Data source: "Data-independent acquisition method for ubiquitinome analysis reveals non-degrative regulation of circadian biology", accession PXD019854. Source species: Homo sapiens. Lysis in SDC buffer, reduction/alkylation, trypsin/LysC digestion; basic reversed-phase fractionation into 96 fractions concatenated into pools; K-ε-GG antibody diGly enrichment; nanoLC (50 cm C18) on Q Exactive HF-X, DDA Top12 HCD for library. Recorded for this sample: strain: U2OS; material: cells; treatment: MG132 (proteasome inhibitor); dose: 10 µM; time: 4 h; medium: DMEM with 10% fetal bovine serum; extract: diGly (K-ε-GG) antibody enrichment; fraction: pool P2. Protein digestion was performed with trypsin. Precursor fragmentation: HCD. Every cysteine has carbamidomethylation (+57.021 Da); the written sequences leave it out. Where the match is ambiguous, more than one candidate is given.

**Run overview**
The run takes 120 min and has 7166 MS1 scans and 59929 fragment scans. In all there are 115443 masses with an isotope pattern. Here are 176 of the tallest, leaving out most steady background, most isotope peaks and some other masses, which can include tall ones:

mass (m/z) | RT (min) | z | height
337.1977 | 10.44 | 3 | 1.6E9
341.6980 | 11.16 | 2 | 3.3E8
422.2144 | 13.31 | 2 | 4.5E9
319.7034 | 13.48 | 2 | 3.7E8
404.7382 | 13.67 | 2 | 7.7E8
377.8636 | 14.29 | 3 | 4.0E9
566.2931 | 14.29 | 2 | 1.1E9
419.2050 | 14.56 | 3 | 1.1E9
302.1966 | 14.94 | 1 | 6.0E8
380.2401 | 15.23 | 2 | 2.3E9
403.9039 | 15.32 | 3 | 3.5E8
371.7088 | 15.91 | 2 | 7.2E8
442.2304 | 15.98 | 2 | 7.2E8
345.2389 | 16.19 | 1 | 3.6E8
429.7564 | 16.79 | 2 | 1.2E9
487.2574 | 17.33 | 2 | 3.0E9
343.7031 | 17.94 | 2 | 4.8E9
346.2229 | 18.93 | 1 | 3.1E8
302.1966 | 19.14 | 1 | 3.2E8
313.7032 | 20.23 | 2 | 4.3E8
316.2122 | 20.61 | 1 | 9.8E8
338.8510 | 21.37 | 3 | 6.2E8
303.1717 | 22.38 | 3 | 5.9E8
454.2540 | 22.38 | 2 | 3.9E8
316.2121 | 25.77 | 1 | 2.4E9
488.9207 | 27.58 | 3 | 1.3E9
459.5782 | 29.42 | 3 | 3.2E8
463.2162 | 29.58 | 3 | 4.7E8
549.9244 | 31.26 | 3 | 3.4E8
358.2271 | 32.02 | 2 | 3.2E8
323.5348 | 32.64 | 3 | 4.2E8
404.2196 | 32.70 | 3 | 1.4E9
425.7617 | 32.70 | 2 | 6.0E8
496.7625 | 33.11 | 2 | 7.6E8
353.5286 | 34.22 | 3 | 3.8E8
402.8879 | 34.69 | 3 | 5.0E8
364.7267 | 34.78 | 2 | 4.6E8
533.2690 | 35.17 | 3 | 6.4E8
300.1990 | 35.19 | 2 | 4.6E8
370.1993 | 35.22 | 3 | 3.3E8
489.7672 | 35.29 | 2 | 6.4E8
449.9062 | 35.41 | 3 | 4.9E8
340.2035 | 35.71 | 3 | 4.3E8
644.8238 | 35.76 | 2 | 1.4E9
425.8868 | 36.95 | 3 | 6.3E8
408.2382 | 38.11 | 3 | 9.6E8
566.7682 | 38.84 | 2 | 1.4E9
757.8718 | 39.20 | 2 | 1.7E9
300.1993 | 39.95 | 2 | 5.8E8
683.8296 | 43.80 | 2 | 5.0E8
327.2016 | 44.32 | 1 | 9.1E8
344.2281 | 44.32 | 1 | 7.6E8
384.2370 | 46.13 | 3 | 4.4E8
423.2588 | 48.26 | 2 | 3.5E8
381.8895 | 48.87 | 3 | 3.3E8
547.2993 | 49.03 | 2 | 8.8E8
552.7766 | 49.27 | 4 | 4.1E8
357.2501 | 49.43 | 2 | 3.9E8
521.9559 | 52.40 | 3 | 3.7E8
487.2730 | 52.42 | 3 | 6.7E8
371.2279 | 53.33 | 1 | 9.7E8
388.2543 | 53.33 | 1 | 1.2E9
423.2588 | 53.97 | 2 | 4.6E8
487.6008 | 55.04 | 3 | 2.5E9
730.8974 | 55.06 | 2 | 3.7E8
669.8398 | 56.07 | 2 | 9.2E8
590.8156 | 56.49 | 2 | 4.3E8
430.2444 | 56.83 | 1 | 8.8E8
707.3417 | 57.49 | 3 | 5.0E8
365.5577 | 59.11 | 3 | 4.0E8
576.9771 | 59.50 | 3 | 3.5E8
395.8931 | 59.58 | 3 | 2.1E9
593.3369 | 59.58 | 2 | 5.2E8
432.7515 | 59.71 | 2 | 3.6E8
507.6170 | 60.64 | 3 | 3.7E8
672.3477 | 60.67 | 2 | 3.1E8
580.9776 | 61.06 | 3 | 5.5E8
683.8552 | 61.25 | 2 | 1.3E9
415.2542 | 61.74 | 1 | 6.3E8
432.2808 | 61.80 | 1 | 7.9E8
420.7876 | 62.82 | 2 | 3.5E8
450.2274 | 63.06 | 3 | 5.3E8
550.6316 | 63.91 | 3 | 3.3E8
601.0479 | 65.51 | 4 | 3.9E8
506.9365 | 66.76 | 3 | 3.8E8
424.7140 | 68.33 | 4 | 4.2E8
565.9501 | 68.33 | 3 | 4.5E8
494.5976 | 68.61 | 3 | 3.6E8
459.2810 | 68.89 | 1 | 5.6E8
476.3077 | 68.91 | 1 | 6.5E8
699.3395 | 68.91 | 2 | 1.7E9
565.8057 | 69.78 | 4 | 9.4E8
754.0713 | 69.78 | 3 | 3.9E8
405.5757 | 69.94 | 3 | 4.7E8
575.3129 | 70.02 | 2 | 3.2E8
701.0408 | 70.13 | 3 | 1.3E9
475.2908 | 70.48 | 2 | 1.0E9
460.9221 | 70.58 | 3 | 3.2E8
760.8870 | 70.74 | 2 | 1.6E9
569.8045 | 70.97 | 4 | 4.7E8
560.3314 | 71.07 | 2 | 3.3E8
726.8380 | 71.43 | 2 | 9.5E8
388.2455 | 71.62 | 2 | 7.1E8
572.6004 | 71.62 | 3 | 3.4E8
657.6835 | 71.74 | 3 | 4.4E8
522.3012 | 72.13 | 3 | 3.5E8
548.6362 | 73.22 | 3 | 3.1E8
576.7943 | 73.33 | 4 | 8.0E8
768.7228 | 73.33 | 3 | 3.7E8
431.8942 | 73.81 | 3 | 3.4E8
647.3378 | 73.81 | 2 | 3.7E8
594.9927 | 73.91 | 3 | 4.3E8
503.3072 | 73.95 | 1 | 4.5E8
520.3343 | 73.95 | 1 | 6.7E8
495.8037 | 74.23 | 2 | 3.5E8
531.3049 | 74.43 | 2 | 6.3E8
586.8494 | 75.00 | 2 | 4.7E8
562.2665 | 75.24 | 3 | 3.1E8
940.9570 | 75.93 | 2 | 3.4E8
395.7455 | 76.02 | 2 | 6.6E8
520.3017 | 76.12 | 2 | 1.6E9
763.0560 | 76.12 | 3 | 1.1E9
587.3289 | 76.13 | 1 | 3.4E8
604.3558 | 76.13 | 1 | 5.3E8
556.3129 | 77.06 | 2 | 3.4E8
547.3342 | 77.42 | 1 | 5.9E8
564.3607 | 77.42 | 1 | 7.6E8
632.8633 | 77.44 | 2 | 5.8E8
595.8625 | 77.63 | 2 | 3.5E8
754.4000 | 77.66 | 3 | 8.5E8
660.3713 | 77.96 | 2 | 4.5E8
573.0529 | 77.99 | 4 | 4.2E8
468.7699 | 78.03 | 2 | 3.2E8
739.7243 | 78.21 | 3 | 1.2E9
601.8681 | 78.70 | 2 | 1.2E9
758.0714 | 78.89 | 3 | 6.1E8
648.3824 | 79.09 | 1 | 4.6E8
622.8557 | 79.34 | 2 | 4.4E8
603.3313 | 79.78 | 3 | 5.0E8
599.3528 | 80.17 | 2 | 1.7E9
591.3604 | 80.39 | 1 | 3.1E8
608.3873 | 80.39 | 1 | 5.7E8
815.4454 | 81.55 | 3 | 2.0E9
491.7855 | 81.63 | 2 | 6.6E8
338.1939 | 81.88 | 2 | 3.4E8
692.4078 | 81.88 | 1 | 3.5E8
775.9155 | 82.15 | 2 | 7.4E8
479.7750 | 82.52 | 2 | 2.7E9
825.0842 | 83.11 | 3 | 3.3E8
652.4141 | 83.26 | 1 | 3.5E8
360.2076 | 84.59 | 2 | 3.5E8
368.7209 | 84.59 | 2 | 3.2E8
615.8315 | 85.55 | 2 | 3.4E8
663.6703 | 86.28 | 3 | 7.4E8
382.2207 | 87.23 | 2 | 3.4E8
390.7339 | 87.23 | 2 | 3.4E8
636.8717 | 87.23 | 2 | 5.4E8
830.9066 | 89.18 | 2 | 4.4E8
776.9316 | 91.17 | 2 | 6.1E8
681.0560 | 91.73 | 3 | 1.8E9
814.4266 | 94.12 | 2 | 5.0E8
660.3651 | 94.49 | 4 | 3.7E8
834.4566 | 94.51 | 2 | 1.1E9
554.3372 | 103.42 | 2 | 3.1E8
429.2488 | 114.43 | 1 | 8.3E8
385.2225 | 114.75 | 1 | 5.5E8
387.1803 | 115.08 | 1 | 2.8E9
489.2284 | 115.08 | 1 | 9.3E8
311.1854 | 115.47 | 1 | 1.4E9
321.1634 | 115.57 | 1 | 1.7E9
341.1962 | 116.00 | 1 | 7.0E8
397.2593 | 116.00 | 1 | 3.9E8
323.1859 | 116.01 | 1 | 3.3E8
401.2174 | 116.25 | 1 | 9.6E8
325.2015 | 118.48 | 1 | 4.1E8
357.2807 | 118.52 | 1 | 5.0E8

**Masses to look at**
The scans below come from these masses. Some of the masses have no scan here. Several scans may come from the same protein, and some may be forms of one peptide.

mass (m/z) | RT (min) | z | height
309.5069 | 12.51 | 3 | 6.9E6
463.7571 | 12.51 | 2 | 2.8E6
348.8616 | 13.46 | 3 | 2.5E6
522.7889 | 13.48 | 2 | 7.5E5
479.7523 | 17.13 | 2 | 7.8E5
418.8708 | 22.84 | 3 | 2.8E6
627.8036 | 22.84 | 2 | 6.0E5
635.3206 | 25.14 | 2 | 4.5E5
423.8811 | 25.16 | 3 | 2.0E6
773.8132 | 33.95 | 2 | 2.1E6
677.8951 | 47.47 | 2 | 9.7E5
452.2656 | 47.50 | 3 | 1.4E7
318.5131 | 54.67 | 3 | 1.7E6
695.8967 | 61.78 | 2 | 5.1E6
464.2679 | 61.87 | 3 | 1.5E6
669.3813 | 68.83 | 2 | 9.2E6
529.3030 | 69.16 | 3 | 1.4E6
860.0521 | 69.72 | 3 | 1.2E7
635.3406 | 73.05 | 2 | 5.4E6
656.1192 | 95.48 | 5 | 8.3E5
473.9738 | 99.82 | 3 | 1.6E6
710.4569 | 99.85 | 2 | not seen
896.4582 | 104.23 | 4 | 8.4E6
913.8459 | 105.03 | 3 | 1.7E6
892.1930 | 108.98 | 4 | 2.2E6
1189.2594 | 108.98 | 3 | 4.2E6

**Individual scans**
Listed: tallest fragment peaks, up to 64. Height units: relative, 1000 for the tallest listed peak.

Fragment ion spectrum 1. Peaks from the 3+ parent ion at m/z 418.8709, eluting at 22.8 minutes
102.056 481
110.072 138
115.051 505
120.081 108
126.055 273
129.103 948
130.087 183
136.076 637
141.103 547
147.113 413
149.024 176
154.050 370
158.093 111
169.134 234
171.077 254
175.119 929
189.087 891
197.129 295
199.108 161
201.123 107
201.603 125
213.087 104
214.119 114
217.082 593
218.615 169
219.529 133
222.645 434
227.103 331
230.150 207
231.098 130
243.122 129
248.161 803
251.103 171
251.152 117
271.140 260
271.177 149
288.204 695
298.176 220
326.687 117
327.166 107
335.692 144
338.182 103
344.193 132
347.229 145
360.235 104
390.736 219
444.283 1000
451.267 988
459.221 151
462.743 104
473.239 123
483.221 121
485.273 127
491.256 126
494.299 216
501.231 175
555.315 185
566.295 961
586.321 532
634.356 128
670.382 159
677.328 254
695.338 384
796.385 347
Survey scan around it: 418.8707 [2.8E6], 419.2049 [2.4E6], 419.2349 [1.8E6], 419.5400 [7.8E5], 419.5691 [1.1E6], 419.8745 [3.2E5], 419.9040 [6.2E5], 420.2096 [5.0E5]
Matches:
1. SEK[+114.0429]TEDYLR	firm
Source protein: Isoform 2 of Dynein axonemal heavy chain 14 (DNAH14, Q0VDD8-2) (or a close relative)
Assignments:
- immonium E, 102.06
- immonium Y, 136.08
- y1-NH3, 158.09
- y1, 175.12
- a2, 189.09
- b2, 217.08
- y2-NH3, 271.18
- y2, 288.20
- y3, 451.27
- b3, 459.22
- EK[+114.0429]T internal, 473.24
- y4, 566.30
- y5-H2O, 677.33
- y5, 695.34
- y6, 796.39

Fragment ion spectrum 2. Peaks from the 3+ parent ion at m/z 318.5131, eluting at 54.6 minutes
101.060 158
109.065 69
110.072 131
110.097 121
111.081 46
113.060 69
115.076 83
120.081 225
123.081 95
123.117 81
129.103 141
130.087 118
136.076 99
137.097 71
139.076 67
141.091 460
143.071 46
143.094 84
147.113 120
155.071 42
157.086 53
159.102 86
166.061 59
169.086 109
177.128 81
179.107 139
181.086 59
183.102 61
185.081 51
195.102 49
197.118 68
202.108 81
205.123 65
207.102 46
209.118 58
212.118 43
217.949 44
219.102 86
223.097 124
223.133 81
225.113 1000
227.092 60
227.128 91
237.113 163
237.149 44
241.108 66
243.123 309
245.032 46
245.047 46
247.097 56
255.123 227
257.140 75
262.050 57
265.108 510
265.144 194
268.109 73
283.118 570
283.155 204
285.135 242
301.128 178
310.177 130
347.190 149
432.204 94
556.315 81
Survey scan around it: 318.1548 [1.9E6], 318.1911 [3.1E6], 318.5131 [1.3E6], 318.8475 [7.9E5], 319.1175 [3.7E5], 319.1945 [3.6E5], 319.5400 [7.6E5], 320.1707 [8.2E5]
Matches:
1. IFHFVYK	good
Source protein: Ras and Rab interactor 2 (RIN2, Q8WYP3)
Assignments:
- immonium H, 110.07
- immonium F, 120.08
- y1-H2O, 129.10
- y1-NH3, 130.09
- immonium Y, 136.08
- y1, 147.11
- y2, 310.18
- y5++, 347.19
- y4, 556.32

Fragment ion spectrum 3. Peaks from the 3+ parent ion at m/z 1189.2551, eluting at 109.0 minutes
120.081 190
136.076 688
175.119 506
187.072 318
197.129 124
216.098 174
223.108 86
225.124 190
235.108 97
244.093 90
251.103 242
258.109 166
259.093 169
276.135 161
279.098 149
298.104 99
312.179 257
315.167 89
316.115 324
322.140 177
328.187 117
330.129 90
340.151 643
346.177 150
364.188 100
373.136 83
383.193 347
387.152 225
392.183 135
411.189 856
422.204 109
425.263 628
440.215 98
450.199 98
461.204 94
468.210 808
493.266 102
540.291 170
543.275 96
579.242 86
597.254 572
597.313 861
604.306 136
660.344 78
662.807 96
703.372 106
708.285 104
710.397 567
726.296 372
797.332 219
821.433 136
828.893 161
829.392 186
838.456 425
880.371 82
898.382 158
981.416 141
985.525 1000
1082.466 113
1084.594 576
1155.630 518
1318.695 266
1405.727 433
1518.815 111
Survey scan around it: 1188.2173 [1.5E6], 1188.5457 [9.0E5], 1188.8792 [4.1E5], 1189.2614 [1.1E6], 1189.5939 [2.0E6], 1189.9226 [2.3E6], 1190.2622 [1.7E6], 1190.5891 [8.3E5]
Matches:
1. [-17.0265]-QLDAGEEATTTK[+114.0429]SQVLDYLSYAVFQLGDLHR	firm
Source protein: Prolyl 4-hydroxylase subunit alpha-2 (P4HA2, O15460)
Assignments:
- immonium F, 120.08
- immonium Y, 136.08
- y1, 175.12
- DA internal, 187.07
- a2, 197.13
- SQ internal, 216.10
- SY-CO internal, 223.11
- b2, 225.12
- YA internal, 235.11
- DAG internal, 244.09
- SY internal, 251.10
- AGE internal, 258.11
- EE internal, 259.09
- FQ internal, 276.14
- DY internal, 279.10
- GEE-H2O internal, 298.10
- y2, 312.18
- SQV internal, 315.17
- GEE internal, 316.12
- b3-H2O, 322.14
- VLD internal, 328.19
- EEA internal, 330.13
- b3, 340.15
- YLS-H2O internal, 346.18
- YLS internal, 364.19
- DAGE internal, 373.14
- a4, 383.19
- AGEE internal, 387.15
- LDY internal, 392.18
- b4, 411.19
- y3, 425.26
- a5, 440.22
- b5-H2O, 450.20
- b5, 468.21
- y8++, 493.27
- y4, 540.29
- b6-H2O, 579.24
- b6, 597.25
- y5, 597.31
- b12-H2O++, 662.81
- y12++, 703.37
- b7-H2O, 708.29
- y6, 710.40
- b7, 726.30
- b8, 797.33
- y7-NH3, 821.43
- b15++, 828.89
- b15++ iso1, 829.39
- y7, 838.46
- b9-H2O, 880.37
- b9, 898.38
- b10-H2O, 981.42
- y8, 985.53
- b11-H2O, 1082.47
- y9, 1084.59
- y10, 1155.63
- y11, 1318.70
- y12, 1405.73
- y13, 1518.82

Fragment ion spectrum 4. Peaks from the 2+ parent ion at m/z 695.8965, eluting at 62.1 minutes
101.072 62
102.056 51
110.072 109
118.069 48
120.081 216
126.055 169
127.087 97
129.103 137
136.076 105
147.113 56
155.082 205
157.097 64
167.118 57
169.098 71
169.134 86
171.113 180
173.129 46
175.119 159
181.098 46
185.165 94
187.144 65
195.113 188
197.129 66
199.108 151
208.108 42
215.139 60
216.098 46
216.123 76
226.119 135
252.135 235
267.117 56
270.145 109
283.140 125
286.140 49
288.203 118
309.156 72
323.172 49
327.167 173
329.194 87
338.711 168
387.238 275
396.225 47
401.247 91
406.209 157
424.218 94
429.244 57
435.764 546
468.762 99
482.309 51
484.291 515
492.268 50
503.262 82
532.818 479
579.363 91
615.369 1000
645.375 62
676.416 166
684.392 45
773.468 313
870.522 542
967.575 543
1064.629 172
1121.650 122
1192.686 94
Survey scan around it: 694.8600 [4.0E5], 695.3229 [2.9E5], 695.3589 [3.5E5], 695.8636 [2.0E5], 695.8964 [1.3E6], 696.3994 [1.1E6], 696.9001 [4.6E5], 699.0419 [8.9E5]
Matches:
1. TPAGPPPPPPPPLR	firm
Source protein: WAS/WASL-interacting protein family member 2 (WIPF2, Q8TF74)
Assignments:
- GP-CO internal, 127.09
- GP internal, 155.08
- PP-CO internal, 167.12
- PA internal, 169.10
- a2, 171.11
- y1, 175.12
- b2-H2O, 181.10
- PP internal, 195.11
- b2, 199.11
- PAG internal, 226.12
- b3-H2O, 252.14
- b3, 270.15
- y2, 288.20
- b4-H2O, 309.16
- PAGP internal, 323.17
- b4, 327.17
- y7++, 387.24
- a5, 396.23
- b5-H2O, 406.21
- b5, 424.22
- y8++, 435.76
- y4, 482.31
- y9++, 484.29
- b6-H2O, 503.26
- y10++, 532.82
- y5, 579.36
- y13++, 645.38
- y6, 676.42
- y7, 773.47
- y8, 870.52
- y9, 967.58
- y10, 1064.63
- y11, 1121.65
- y12, 1192.69

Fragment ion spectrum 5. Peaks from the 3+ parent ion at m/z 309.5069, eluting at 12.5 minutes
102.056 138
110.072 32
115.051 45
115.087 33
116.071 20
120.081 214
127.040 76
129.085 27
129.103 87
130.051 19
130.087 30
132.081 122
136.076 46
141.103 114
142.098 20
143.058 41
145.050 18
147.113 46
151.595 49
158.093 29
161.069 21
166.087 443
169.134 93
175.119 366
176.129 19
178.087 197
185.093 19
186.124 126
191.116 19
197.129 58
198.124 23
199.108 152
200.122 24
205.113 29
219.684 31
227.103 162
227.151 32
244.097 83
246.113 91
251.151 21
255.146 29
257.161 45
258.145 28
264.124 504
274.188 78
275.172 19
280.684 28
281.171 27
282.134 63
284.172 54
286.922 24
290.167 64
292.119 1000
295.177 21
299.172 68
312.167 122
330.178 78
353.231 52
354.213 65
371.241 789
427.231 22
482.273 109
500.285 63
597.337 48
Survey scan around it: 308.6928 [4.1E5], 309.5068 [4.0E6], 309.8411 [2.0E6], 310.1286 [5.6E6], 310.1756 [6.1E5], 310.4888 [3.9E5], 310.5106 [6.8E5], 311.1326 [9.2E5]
Matches:
1. K[+114.0429]SPEPVR	firm
Source protein: CCN family member 1 (CCN1, O00622)
Assignments:
- immonium E, 102.06
- y2-NH3++, 129.09
- y1-NH3, 158.09
- y1, 175.12
- y3++, 186.12
- b3-H2O++, 205.11
- y2-NH3, 257.16
- y2, 274.19
- y5-H2O++, 290.17
- y5++, 299.17
- b2-H2O, 312.17
- b2, 330.18
- y3-H2O, 353.23
- y3-NH3, 354.21
- y3, 371.24
- b3, 427.23
- y4-H2O, 482.27
- y4, 500.29
- y5, 597.34

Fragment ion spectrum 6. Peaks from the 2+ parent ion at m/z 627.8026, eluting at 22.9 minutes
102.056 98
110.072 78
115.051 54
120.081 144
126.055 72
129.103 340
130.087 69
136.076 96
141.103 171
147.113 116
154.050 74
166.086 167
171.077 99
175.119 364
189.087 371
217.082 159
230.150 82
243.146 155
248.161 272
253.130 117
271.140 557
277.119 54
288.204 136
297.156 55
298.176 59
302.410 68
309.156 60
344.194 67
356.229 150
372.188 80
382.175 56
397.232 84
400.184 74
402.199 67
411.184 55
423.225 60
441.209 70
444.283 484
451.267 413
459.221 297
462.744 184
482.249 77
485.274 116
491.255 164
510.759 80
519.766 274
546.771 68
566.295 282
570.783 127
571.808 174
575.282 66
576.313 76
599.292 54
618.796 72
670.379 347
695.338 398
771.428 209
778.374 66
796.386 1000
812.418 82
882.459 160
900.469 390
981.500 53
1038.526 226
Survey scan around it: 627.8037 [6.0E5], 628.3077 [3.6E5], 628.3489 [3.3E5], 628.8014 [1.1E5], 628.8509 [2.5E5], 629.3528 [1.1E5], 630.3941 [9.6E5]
Same neutral mass as scan 1, at another charge and at about the same time. The peaks in common include that scan's b2, b3, y1, y2, y3, y4, y5 and y6.
Matches:
1. SEK[+114.0429]TEDYLR	firm
Source protein: Isoform 2 of Dynein axonemal heavy chain 14 (DNAH14, Q0VDD8-2) (or a close relative)
Assignments:
- immonium E, 102.06
- immonium Y, 136.08
- y1, 175.12
- a2, 189.09
- b2, 217.08
- y2, 288.20
- K[+114.0429]T internal, 344.19
- EK[+114.0429] internal, 372.19
- b3-H2O, 441.21
- y3, 451.27
- b3, 459.22
- y7-H2O++, 510.76
- y7++, 519.77
- y4, 566.30
- y8-H2O++, 575.28
- precursor-H2O++, 618.80
- y5, 695.34
- y6-H2O, 778.37
- y6, 796.39
- y7, 1038.53

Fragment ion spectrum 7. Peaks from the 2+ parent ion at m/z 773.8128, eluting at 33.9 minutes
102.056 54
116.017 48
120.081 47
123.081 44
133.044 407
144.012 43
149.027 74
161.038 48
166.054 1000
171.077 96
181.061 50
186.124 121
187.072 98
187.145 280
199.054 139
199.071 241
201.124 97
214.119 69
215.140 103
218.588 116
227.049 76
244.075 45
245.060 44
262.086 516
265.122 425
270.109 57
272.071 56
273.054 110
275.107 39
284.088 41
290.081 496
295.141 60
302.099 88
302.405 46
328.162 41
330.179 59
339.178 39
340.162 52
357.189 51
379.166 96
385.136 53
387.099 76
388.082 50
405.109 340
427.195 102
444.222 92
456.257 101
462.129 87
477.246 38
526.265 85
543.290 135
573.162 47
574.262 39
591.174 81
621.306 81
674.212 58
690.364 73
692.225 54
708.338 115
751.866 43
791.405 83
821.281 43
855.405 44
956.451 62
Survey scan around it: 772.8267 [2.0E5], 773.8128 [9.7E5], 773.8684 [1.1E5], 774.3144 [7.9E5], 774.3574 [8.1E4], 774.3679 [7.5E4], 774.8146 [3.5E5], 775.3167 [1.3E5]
Matches:
1. CEDGETFSK[+114.0429]NVM[+15.9949]	firm
Source protein: CCN family member 1 (CCN1, O00622)
Assignments:
- immonium E, 102.06
- immonium F, 120.08
- a1, 133.04
- y1, 166.05
- NV-CO internal, 186.12
- GE internal, 187.07
- y2-CH4SO, 201.12
- NV internal, 214.12
- a2, 262.09
- y2, 265.12
- b2-H2O, 272.07
- EDG-H2O internal, 284.09
- b2, 290.08
- EDG internal, 302.10
- SK[+114.0429] internal, 330.18
- K[+114.0429]N internal, 357.19
- y3, 379.17
- b3-H2O, 387.10
- b3, 405.11
- SK[+114.0429]N internal, 444.22
- K[+114.0429]NV internal, 456.26
- b4, 462.13
- FSK[+114.0429] internal, 477.25
- SK[+114.0429]NV internal, 543.29
- b5-H2O, 573.16
- b5, 591.17
- y4, 621.31
- b6-H2O, 674.21
- b6, 692.23
- y5, 708.34
- y6-CH4SO, 791.41
- b7-H2O, 821.28
- y6, 855.41
- y7, 956.45

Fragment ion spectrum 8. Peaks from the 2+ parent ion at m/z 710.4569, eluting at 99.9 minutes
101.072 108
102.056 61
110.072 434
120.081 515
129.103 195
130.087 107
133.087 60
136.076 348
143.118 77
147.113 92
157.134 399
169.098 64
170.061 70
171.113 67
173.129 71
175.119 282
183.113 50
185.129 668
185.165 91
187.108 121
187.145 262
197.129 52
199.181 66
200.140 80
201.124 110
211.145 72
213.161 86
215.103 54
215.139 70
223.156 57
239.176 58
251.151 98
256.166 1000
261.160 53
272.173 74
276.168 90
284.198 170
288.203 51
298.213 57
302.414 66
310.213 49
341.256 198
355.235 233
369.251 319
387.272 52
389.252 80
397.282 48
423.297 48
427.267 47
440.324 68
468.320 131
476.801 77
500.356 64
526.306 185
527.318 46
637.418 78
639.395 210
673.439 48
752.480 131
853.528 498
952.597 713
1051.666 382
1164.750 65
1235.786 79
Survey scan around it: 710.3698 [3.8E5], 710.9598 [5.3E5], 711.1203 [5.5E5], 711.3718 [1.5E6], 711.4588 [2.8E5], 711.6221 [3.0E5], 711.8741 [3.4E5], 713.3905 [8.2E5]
Matches:
1. ALALVVTLLHLTR	firm
Source protein: CCN family member 1 (CCN1, O00622)
Assignments:
- immonium H, 110.07
- a2, 157.13
- VT-CO internal, 173.13
- y1, 175.12
- VT-H2O internal, 183.11
- b2, 185.13
- LV-CO internal, 185.17
- TL-CO internal, 187.15
- TL-H2O internal, 197.13
- VT internal, 201.12
- LV internal, 213.16
- TL internal, 215.14
- LH-CO internal, 223.16
- LH internal, 251.15
- b3, 256.17
- y2, 276.17
- ALV internal, 284.20
- LAL internal, 298.21
- a4, 341.26
- b4, 369.25
- y3, 389.25
- LALV internal, 397.28
- y7++, 427.27
- a5, 440.32
- b5, 468.32
- y8++, 476.80
- y4, 526.31
- y5, 639.40
- y6, 752.48
- y7, 853.53
- y8, 952.60
- y9, 1051.67
- y10, 1164.75
- y11, 1235.79

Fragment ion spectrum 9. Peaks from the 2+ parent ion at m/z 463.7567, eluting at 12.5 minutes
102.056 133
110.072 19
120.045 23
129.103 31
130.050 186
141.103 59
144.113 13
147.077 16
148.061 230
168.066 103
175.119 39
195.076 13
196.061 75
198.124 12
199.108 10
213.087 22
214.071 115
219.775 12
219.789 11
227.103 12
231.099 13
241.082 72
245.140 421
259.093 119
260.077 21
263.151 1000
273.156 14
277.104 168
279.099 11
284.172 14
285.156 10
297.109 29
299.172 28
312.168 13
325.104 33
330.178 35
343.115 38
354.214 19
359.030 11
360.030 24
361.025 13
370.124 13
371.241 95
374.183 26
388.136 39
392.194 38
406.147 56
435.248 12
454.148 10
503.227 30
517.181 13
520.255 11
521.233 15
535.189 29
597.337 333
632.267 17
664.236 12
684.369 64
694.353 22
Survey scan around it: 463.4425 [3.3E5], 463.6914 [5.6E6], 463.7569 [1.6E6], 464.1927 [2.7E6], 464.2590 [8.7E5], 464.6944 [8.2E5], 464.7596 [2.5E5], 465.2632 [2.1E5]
The same neutral mass as scan 5, at another charge and at about the same time. Shared peaks include scan 5's b2, y1, y3, y5 and y5++.
Matches:
1. K[+114.0429]SPEPVR	good
Source protein: CCN family member 1 (CCN1, O00622)
Assignments:
- immonium E, 102.06
- y1, 175.12
- y5++, 299.17
- b2-H2O, 312.17
- b2, 330.18
- y3-NH3, 354.21
- y3, 371.24
- y5, 597.34
- y6, 684.37

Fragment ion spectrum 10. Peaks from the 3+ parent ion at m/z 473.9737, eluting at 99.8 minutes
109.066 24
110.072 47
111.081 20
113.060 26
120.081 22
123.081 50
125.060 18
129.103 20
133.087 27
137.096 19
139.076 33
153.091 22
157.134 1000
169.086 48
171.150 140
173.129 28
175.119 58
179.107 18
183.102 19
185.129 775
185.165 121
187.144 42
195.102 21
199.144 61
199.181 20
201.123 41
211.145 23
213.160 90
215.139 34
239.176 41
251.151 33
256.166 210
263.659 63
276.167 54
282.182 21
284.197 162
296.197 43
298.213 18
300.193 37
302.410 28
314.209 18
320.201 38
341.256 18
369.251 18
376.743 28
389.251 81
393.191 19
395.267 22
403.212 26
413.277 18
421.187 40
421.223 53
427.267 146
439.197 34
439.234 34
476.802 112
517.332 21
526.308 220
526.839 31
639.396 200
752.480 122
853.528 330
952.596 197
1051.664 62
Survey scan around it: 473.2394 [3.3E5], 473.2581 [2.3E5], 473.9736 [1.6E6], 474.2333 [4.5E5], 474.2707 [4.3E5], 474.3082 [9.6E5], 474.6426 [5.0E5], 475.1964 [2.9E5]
The same neutral mass as scan 8, at another charge and at about the same time. Recurring here: that scan's y4, y5, y6, y7, y7++, y8, y8++ and y9.
Matches:
1. ALALVVTLLHLTR	firm
Source protein: CCN family member 1 (CCN1, O00622)
Assignments:
- immonium H, 110.07
- a2, 157.13
- VV-CO internal, 171.15
- VT-CO internal, 173.13
- y1, 175.12
- b2, 185.13
- LV-CO internal, 185.17
- TL-CO internal, 187.14
- VV internal, 199.14
- VT internal, 201.12
- LV internal, 213.16
- TL internal, 215.14
- LH internal, 251.15
- b3, 256.17
- y4++, 263.66
- y2, 276.17
- VVT-H2O internal, 282.18
- ALV internal, 284.20
- VTL-H2O internal, 296.20
- LAL internal, 298.21
- VVT internal, 300.19
- VTL internal, 314.21
- y5++, 320.20
- a4, 341.26
- b4, 369.25
- y6++, 376.74
- y3, 389.25
- LVVT internal, 413.28
- y7++, 427.27
- y8++, 476.80
- y9-H2O++, 517.33
- y4, 526.31
- y5, 639.40
- y6, 752.48
- y7, 853.53
- y8, 952.60
- y9, 1051.66

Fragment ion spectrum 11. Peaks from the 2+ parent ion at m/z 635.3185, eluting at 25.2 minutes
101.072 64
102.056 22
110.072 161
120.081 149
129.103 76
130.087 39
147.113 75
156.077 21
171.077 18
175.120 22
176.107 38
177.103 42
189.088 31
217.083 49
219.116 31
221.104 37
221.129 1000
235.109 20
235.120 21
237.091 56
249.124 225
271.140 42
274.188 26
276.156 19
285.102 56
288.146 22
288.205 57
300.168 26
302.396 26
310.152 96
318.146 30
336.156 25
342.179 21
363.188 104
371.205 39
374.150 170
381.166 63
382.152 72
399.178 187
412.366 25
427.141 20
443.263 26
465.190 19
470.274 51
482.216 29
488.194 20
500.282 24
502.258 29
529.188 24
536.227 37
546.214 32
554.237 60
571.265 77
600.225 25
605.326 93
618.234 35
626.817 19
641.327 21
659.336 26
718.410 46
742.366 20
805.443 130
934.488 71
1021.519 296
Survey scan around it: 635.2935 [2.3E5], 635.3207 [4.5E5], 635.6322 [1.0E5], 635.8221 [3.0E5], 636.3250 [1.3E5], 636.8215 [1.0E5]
Matches:
1. TFSESLK[+114.0429]SEK	firm
Source protein: Isoform 2 of Dynein axonemal heavy chain 14 (DNAH14, Q0VDD8-2) (or a close relative)
Assignments:
- immonium E, 102.06
- immonium F, 120.08
- y1-H2O, 129.10
- y1-NH3, 130.09
- y1, 147.11
- SE-CO internal, 189.09
- SE internal, 217.08
- a2, 221.13
- FS internal, 235.11
- b2, 249.12
- y2, 276.16
- b3-H2O, 318.15
- b3, 336.16
- y3, 363.19
- SLK[+114.0429] internal, 443.26
- y8-H2O++, 502.26
- y4, 605.33
- y5, 718.41
- y6, 805.44
- y7, 934.49
- y8, 1021.52

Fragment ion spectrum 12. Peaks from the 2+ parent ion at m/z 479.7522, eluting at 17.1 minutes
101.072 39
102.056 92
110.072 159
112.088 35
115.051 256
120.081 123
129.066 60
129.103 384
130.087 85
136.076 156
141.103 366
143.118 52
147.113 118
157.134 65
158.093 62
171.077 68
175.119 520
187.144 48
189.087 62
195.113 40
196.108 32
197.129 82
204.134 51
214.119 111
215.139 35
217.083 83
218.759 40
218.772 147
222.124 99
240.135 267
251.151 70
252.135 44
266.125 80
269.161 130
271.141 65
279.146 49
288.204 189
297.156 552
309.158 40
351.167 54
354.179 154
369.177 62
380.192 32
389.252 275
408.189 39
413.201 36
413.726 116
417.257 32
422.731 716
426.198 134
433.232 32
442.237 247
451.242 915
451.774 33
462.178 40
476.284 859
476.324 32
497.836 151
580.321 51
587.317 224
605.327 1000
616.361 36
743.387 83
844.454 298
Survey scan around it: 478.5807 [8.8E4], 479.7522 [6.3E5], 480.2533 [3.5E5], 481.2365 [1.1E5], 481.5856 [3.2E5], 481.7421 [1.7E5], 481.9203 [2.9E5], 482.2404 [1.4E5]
Matches:
1. [-17.0265]-QK[+114.0429]ESTLR	good
Source protein: Structure-specific endonuclease subunit EME1 (EME1, Q96AY2)
Assignments:
- immonium Q, 101.07
- immonium E, 102.06
- immonium R-NH3, 112.09
- y1-NH3, 158.09
- y1, 175.12
- y2, 288.20
- b2, 354.18
- y3, 389.25
- y4, 476.28
- y5-H2O, 587.32
- y5, 605.33

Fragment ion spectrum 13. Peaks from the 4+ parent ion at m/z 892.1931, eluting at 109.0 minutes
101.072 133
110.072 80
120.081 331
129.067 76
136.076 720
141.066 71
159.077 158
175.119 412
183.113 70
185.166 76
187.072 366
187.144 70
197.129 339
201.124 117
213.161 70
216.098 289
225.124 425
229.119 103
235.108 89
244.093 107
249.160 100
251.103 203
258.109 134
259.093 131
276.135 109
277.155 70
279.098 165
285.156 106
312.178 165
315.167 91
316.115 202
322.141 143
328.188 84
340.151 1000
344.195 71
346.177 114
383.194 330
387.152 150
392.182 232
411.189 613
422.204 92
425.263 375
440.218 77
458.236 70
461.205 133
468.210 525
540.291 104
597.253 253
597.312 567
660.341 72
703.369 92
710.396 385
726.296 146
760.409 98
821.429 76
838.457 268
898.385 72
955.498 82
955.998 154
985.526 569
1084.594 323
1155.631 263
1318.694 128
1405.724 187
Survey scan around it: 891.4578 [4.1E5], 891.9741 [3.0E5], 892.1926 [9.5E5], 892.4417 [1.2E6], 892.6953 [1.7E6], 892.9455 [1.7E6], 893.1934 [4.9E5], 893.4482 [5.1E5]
The same neutral mass as scan 3, in a different charge state and at about the same time. The peaks in common include scan 3's y6, y7, y8, y9, y10, y11, y12 and y12++.
Matches:
1. [-17.0265]-QLDAGEEATTTK[+114.0429]SQVLDYLSYAVFQLGDLHR	firm
Source protein: Prolyl 4-hydroxylase subunit alpha-2 (P4HA2, O15460)
Assignments:
- immonium Q, 101.07
- immonium H, 110.07
- immonium F, 120.08
- AG internal, 129.07
- immonium Y, 136.08
- DA-CO internal, 159.08
- y1, 175.12
- LS-H2O internal, 183.11
- VL-CO internal, 185.17
- DA internal, 187.07
- a2, 197.13
- LS internal, 201.12
- VL internal, 213.16
- SQ internal, 216.10
- b2, 225.12
- LD internal, 229.12
- YA internal, 235.11
- DAG internal, 244.09
- YL-CO internal, 249.16
- SY internal, 251.10
- AGE internal, 258.11
- EE internal, 259.09
- FQ internal, 276.14
- YL internal, 277.16
- DY internal, 279.10
- y2, 312.18
- SQV internal, 315.17
- GEE internal, 316.12
- b3-H2O, 322.14
- VLD internal, 328.19
- b3, 340.15
- TK[+114.0429] internal, 344.20
- a4, 383.19
- AGEE internal, 387.15
- LDY internal, 392.18
- b4, 411.19
- y3, 425.26
- a5, 440.22
- K[+114.0429]SQ internal, 458.24
- b5, 468.21
- y4, 540.29
- b6, 597.25
- y5, 597.31
- y12++, 703.37
- y6, 710.40
- b7, 726.30
- y7-NH3, 821.43
- y7, 838.46
- b9, 898.39
- y16++, 955.50
- y16++ iso1, 956.00
- y8, 985.53
- y9, 1084.59
- y10, 1155.63
- y11, 1318.69
- y12, 1405.72

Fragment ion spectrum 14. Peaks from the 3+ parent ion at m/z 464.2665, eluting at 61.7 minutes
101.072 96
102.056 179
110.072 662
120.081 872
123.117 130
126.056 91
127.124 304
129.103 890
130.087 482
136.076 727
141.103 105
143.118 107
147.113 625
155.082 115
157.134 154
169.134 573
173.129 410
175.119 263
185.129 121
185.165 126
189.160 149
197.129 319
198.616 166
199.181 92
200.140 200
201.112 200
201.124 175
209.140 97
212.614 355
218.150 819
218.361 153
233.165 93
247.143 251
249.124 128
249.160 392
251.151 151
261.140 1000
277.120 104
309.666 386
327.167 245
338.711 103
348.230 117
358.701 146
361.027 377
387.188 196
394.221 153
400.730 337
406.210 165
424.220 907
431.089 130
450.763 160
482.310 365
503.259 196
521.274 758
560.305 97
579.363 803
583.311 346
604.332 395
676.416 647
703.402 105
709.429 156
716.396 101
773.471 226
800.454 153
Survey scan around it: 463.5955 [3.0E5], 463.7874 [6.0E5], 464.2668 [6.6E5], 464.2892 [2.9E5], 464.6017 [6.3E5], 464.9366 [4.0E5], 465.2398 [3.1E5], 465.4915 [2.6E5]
The same neutral mass as scan 4, in a different charge state and at about the same time. Recurring here: that scan's b4, b5, y1, y4, y5, y6 and y7.
Matches:
1. TPAGPPPPPPPPLR	firm
Source protein: WAS/WASL-interacting protein family member 2 (WIPF2, Q8TF74)
Assignments:
- y1, 175.12
- b4, 327.17
- y6++, 338.71
- b5-H2O, 406.21
- b5, 424.22
- y4, 482.31
- b6-H2O, 503.26
- b6, 521.27
- y5, 579.36
- y6, 676.42
- y7, 773.47

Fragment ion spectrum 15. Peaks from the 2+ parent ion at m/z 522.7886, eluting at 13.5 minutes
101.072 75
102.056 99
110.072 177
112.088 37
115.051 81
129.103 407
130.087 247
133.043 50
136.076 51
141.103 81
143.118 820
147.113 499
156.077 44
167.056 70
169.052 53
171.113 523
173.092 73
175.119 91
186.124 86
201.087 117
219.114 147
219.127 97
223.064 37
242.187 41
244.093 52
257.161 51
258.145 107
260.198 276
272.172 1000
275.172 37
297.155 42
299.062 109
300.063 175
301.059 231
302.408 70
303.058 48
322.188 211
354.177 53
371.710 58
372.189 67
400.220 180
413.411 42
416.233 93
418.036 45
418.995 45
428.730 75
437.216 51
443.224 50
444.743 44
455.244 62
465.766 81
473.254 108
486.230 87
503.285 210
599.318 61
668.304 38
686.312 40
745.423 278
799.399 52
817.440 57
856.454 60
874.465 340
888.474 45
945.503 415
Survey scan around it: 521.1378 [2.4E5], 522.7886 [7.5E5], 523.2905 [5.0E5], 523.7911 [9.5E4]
Matches:
1. VAEK[+114.0429]NEIK	firm
Source protein: Isoform 2 of Dynein axonemal heavy chain 14 (DNAH14, Q0VDD8-2) (or a close relative)
Assignments:
- immonium E, 102.06
- y1-H2O, 129.10
- y1-NH3, 130.09
- a2, 143.12
- y1, 147.11
- b2, 171.11
- AE-CO internal, 173.09
- AE internal, 201.09
- y2-H2O, 242.19
- NE internal, 244.09
- y2, 260.20
- EK[+114.0429]-H2O internal, 354.18
- EK[+114.0429] internal, 372.19
- y6-H2O++, 428.73
- AEK[+114.0429] internal, 443.22
- y7++, 473.25
- EK[+114.0429]N internal, 486.23
- y4, 503.29
- K[+114.0429]NEI internal, 599.32
- y5, 745.42
- y6-H2O, 856.45
- y6, 874.47
- y7, 945.50

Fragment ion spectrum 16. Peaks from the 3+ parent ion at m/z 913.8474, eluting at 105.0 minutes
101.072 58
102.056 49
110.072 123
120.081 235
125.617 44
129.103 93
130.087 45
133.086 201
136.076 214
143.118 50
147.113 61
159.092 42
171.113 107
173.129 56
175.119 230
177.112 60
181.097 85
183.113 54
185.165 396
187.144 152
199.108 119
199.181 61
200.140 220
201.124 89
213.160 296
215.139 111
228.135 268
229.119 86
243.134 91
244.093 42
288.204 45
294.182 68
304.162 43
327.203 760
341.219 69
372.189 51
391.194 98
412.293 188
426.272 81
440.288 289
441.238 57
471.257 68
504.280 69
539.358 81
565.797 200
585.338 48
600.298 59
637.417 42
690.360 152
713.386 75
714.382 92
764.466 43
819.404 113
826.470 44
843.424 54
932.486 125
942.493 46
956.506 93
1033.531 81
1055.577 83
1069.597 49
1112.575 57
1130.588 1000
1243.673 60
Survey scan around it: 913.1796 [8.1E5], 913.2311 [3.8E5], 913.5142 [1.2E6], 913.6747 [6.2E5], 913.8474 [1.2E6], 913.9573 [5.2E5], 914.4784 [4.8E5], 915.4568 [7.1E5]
Matches:
1. VINIVGSVK[+114.0429]EVELIPTLEWLSER via the M+2 peak	firm
Source protein: Isoform 2 of Dynein axonemal heavy chain 14 (DNAH14, Q0VDD8-2) (or a close relative)
Assignments:
- immonium E, 102.06
- immonium W, 159.09
- PT-CO internal, 171.11
- LS-CO internal, 173.13
- y1, 175.12
- PT-H2O internal, 181.10
- LS-H2O internal, 183.11
- a2, 185.17
- TL-CO internal, 187.14
- PT internal, 199.11
- IN-CO internal, 200.14
- LS internal, 201.12
- b2, 213.16
- TL internal, 215.14
- IN internal, 228.14
- EV internal, 229.12
- EL internal, 243.13
- y2, 304.16
- b3, 327.20
- INI internal, 341.22
- K[+114.0429]E internal, 372.19
- y3, 391.19
- a4, 412.29
- b4, 440.29
- PTLE internal, 441.24
- VK[+114.0429]E internal, 471.26
- y4, 504.28
- b5, 539.36
- y9++, 565.80
- K[+114.0429]EVE internal, 600.30
- y5, 690.36
- b8-H2O, 764.47
- y6, 819.40
- y7, 932.49
- y8, 1033.53
- y9-H2O, 1112.58
- y9, 1130.59
- y10, 1243.67

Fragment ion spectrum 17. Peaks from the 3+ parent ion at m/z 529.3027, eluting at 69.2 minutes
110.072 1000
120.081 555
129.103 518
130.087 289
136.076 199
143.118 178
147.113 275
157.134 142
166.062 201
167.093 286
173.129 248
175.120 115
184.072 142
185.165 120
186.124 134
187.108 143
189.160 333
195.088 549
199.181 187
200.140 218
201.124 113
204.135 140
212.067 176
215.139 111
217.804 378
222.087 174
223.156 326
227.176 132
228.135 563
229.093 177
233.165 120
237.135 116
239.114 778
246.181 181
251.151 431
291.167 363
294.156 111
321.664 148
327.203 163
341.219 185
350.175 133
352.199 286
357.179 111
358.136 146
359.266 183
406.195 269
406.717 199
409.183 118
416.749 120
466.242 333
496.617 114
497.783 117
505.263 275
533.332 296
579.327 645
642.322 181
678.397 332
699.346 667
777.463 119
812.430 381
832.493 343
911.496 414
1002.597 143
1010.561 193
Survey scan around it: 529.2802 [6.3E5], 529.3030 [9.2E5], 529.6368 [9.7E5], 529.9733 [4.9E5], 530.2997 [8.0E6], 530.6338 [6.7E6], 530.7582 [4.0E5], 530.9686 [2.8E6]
Matches:
1. NNELIAVGKGSSLKR	tentative
2. GKGPLKNTSDVISAAK	speculative
Another sequence also explains some of the peaks.
Source protein: CCN family member 1 (CCN1, O00622), if the peptide is right
Assignments, assuming the first:
- y1, 175.12
- y3-NH3++, 200.14
- b2-NH3, 212.07
- b2, 229.09
- b3, 358.14
- y8++, 416.75
- y8, 832.49
- y10, 1002.60

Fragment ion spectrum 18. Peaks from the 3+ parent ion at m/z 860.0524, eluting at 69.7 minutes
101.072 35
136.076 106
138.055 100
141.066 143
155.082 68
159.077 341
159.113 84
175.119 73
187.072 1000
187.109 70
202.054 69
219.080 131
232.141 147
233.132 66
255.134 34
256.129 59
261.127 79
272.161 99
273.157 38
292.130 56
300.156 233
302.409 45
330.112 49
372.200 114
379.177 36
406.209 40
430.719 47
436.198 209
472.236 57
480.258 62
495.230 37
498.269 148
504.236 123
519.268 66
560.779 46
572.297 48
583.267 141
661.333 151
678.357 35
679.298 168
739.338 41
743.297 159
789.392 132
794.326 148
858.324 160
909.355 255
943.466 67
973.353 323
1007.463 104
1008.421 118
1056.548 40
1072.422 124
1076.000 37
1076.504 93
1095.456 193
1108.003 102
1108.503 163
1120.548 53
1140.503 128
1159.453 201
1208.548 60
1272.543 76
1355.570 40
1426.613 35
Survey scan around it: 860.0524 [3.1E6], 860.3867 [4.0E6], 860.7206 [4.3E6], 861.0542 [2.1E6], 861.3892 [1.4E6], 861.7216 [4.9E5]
Matches:
1. GELPGTK[+114.0429]YQAM[+15.9949]LSVDDCFGM[+15.9949]GR	firm
Source protein: Prolyl 4-hydroxylase subunit alpha-2 (P4HA2, O15460)
Assignments:
- immonium Q, 101.07
- immonium Y, 136.08
- PG internal, 155.08
- a2, 159.08
- SV-CO internal, 159.11
- y1, 175.12
- b2, 187.07
- SV internal, 187.11
- AM[+15.9949] internal, 219.08
- y2, 232.14
- M[+15.9949]L-CO internal, 233.13
- PGT internal, 256.13
- M[+15.9949]L internal, 261.13
- a3, 272.16
- YQ internal, 292.13
- b3, 300.16
- y4-CH4SO, 372.20
- y3, 379.18
- K[+114.0429]Y internal, 406.21
- y4, 436.20
- b8-NH3++, 472.24
- PGTK[+114.0429] internal, 498.27
- y5-CH4SO, 519.27
- y5, 583.27
- PGTK[+114.0429]Y internal, 661.33
- y6-CH4SO, 679.30
- y6, 743.30
- PGTK[+114.0429]YQ internal, 789.39
- y7-CH4SO, 794.33
- y7, 858.32
- y8-CH4SO, 909.36
- y8, 973.35
- y9-CH4SO, 1008.42
- y9, 1072.42
- y10-CH4SO, 1095.46
- y10, 1159.45
- y11, 1272.54
- y12-CH4SO, 1355.57
- y13-CH4SO, 1426.61

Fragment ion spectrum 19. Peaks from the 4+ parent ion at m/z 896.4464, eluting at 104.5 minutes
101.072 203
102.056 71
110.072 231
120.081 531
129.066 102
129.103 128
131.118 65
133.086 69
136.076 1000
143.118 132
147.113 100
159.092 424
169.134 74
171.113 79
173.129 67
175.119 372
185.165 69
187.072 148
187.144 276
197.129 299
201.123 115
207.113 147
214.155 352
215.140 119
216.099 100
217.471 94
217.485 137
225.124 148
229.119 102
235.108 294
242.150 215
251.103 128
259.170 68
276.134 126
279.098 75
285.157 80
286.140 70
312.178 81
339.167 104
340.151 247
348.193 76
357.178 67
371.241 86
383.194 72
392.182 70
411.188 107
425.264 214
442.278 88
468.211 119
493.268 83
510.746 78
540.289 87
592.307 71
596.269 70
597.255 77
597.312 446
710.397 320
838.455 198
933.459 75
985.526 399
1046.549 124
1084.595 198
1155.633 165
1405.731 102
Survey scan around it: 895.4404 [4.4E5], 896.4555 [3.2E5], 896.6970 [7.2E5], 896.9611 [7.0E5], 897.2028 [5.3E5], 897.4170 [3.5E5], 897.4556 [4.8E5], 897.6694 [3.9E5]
Compared with scan 3, the neutral mass is about 17.01 Da heavier. Shared peaks include that scan's y5, y6, y7, y8, y8++, y9, y10 and y12.
Matches:
1. QLDAGEEATTTK[+114.0429]SQVLDYLSYAVFQLGDLHR	good
Source protein: Prolyl 4-hydroxylase subunit alpha-2 (P4HA2, O15460)
Assignments:
- a1, 101.07
- immonium E, 102.06
- immonium H, 110.07
- immonium F, 120.08
- AG internal, 129.07
- immonium Y, 136.08
- AV-CO internal, 143.12
- AV internal, 171.11
- LS-CO internal, 173.13
- y1, 175.12
- DA internal, 187.07
- LS internal, 201.12
- YA-CO internal, 207.11
- a2, 214.16
- SQ internal, 216.10
- b2-NH3, 225.12
- LD internal, 229.12
- YA internal, 235.11
- b2, 242.15
- SY internal, 251.10
- FQ internal, 276.13
- DY internal, 279.10
- LGD internal, 286.14
- y2, 312.18
- b3-H2O, 339.17
- b3-NH3, 340.15
- b3, 357.18
- LDY internal, 392.18
- b4-NH3, 411.19
- y3, 425.26
- b5-NH3, 468.21
- y8++, 493.27
- y4, 540.29
- b6-H2O, 596.27
- b6-NH3, 597.26
- y5, 597.31
- y6, 710.40
- y7, 838.46
- y8, 985.53
- y9, 1084.60
- y10, 1155.63
- y12, 1405.73

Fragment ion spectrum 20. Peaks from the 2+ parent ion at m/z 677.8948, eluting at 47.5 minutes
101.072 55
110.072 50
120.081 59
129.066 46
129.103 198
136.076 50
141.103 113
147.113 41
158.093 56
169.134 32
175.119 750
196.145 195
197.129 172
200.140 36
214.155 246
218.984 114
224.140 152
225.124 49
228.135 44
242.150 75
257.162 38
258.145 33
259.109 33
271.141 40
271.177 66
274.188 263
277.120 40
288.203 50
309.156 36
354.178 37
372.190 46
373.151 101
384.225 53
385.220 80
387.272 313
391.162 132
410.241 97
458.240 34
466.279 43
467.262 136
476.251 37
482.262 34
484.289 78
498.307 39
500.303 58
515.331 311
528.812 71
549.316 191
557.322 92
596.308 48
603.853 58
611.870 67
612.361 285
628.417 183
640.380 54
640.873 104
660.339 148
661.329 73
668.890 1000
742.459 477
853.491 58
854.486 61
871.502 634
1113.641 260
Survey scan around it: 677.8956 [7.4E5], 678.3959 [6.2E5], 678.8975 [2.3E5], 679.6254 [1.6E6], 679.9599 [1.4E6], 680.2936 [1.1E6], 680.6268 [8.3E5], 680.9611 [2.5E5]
Matches:
1. QLK[+114.0429]ENLQLVR	firm
Source protein: Ras and Rab interactor 2 (RIN2, Q8WYP3)
Assignments:
- a1, 101.07
- y1-NH3, 158.09
- y1, 175.12
- NL-CO internal, 200.14
- a2, 214.16
- b2-H2O, 224.14
- b2-NH3, 225.12
- NL internal, 228.14
- b2, 242.15
- y2-NH3, 257.16
- y2, 274.19
- K[+114.0429]E-H2O internal, 354.18
- K[+114.0429]E internal, 372.19
- y3, 387.27
- b3-H2O, 466.28
- b3-NH3, 467.26
- b7-NH3++, 476.25
- b3, 484.29
- y4-NH3, 498.31
- y4, 515.33
- y8++, 557.32
- b4-NH3, 596.31
- y5, 628.42
- precursor-H2O++, 668.89
- y6, 742.46
- y7-H2O, 853.49
- y7, 871.50
- y8, 1113.64

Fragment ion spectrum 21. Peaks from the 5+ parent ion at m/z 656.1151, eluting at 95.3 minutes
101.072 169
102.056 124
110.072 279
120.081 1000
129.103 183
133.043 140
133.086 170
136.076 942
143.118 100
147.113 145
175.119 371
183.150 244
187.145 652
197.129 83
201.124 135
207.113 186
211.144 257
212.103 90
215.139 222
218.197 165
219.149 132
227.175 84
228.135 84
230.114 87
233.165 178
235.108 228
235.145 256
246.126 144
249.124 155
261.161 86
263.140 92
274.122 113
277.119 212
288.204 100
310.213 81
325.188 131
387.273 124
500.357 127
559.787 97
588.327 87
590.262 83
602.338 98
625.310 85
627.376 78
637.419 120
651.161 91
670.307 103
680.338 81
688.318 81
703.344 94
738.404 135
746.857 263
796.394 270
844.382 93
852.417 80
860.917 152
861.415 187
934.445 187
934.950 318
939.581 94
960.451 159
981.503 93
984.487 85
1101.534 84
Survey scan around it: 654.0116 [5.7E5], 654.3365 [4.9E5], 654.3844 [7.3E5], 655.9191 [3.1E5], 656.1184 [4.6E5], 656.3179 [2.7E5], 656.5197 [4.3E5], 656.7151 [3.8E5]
Matches:
1. DTQETLLCIAYVFEVSASEHGAQHHIYR via the M+2 peak	good
Source protein: Transcriptional enhancer factor TEF-3 (TEAD4, Q15561)
Assignments:
- immonium Q, 101.07
- immonium E, 102.06
- immonium H, 110.07
- immonium F, 120.08
- immonium C(cam), 133.04
- immonium Y, 136.08
- y1, 175.12
- y9++, 559.79
- y4, 588.33
- b6-H2O, 670.31
- b6, 688.32
- y12++, 703.34
- y13++, 746.86
- y14++, 796.39
- y15++, 860.92
- y15++ iso1, 861.42
- y16++, 934.45
- y16++ iso1, 934.95
- y8, 981.50
- y9-NH3, 1101.53

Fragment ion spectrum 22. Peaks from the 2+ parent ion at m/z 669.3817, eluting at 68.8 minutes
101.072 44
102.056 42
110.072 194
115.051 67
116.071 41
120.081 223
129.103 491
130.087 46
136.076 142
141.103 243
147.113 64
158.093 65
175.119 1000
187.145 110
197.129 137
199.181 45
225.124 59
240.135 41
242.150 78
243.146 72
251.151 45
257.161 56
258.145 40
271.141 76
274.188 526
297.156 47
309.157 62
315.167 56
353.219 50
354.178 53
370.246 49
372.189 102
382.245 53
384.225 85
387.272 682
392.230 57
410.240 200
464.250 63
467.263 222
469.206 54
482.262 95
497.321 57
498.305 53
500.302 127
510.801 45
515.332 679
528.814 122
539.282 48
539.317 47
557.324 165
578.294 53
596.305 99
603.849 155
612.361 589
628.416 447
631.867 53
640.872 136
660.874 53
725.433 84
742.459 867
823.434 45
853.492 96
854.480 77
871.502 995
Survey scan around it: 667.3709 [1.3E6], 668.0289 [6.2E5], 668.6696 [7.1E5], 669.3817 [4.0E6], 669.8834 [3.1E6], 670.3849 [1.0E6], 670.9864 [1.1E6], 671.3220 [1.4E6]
Against scan 20, the neutral mass is about 17.03 Da lighter. Shared peaks include scan 20's y1, y2, y3, y4, y5, y6, y7 and y8++. Moved by the same mass: that scan's b2 to 225.12, b3 to 467.26.
Matches:
1. [-17.0265]-QLK[+114.0429]ENLQLVR	firm
Source protein: Ras and Rab interactor 2 (RIN2, Q8WYP3)
Assignments:
- immonium Q, 101.07
- immonium E, 102.06
- y1-NH3, 158.09
- y1, 175.12
- a2, 197.13
- b2, 225.12
- LQ internal, 242.15
- y2-NH3, 257.16
- y2, 274.19
- K[+114.0429]E-H2O internal, 354.18
- y3-NH3, 370.25
- K[+114.0429]E internal, 372.19
- y3, 387.27
- b3, 467.26
- y4-H2O, 497.32
- y4-NH3, 498.31
- y4, 515.33
- y8++, 557.32
- b4-H2O, 578.29
- b4, 596.31
- y5, 628.42
- precursor-NH3++, 660.87
- y6-NH3, 725.43
- y6, 742.46
- b6, 823.43
- y7-H2O, 853.49
- y7-NH3, 854.48
- y7, 871.50

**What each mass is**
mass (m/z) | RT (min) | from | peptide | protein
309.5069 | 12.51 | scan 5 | K[+114.0429]SPEPVR | CCN1
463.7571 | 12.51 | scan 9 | K[+114.0429]SPEPVR | CCN1
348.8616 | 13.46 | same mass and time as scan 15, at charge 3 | VAEK[+114.0429]NEIK | DNAH14 (or a close relative)
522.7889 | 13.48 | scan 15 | VAEK[+114.0429]NEIK | DNAH14 (or a close relative)
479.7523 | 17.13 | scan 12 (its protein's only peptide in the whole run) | [-17.0265]-QK[+114.0429]ESTLR | EME1 (rests on one peptide)
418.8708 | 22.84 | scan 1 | SEK[+114.0429]TEDYLR | DNAH14 (or a close relative)
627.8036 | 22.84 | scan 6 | SEK[+114.0429]TEDYLR | DNAH14 (or a close relative)
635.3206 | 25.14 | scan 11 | TFSESLK[+114.0429]SEK | DNAH14 (or a close relative)
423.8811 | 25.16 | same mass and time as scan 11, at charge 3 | TFSESLK[+114.0429]SEK | DNAH14 (or a close relative)
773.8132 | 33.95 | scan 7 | CEDGETFSK[+114.0429]NVM[+15.9949] | CCN1
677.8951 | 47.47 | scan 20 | QLK[+114.0429]ENLQLVR | RIN2
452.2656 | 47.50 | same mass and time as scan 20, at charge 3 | QLK[+114.0429]ENLQLVR | RIN2
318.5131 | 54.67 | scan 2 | IFHFVYK | RIN2
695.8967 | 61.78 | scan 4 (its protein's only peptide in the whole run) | TPAGPPPPPPPPLR | WIPF2 (rests on one peptide)
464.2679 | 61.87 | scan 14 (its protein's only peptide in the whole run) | TPAGPPPPPPPPLR | WIPF2 (rests on one peptide)
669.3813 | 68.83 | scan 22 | [-17.0265]-QLK[+114.0429]ENLQLVR | RIN2
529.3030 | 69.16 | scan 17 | NNELIAVGKGSSLKR (only a guess) | CCN1, if the peptide is right
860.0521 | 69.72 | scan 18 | GELPGTK[+114.0429]YQAM[+15.9949]LSVDDCFGM[+15.9949]GR | P4HA2
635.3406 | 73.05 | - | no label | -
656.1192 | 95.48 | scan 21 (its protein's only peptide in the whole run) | DTQETLLCIAYVFEVSASEHGAQHHIYR via the M+2 peak | TEAD4 (rests on one peptide)
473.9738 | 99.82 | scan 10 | ALALVVTLLHLTR | CCN1
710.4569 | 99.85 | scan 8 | ALALVVTLLHLTR | CCN1
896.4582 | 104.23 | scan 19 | QLDAGEEATTTK[+114.0429]SQVLDYLSYAVFQLGDLHR | P4HA2
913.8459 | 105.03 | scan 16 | VINIVGSVK[+114.0429]EVELIPTLEWLSER via the M+2 peak | DNAH14 (or a close relative)
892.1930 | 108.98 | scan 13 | [-17.0265]-QLDAGEEATTTK[+114.0429]SQVLDYLSYAVFQLGDLHR | P4HA2
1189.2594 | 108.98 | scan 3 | [-17.0265]-QLDAGEEATTTK[+114.0429]SQVLDYLSYAVFQLGDLHR | P4HA2

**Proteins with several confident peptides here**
- Scans 1, 6, 11, 15 and 16: 4 peptides of Isoform 2 of Dynein axonemal heavy chain 14 (DNAH14, Q0VDD8-2). These scans cover residues 61-76, 218-240 and 370-377 of its 453 residues. Each could also come from a close relative.
- Scans 2, 20 and 22: 2 peptides of Ras and Rab interactor 2 (RIN2, Q8WYP3). These scans cover residues 623-632 and 868-874 of its 895 residues.
- Scans 3, 13, 18 and 19: 2 peptides of Prolyl 4-hydroxylase subunit alpha-2 (P4HA2, O15460). These scans cover residues 153-174 and 195-225 of its 535 residues.
- Scans 5, 7, 8, 9 and 10: 3 peptides of CCN family member 1 (CCN1, O00622). These scans cover residues 8-20, 291-297 and 337-348 of its 381 residues. Scan 17 may belong here too.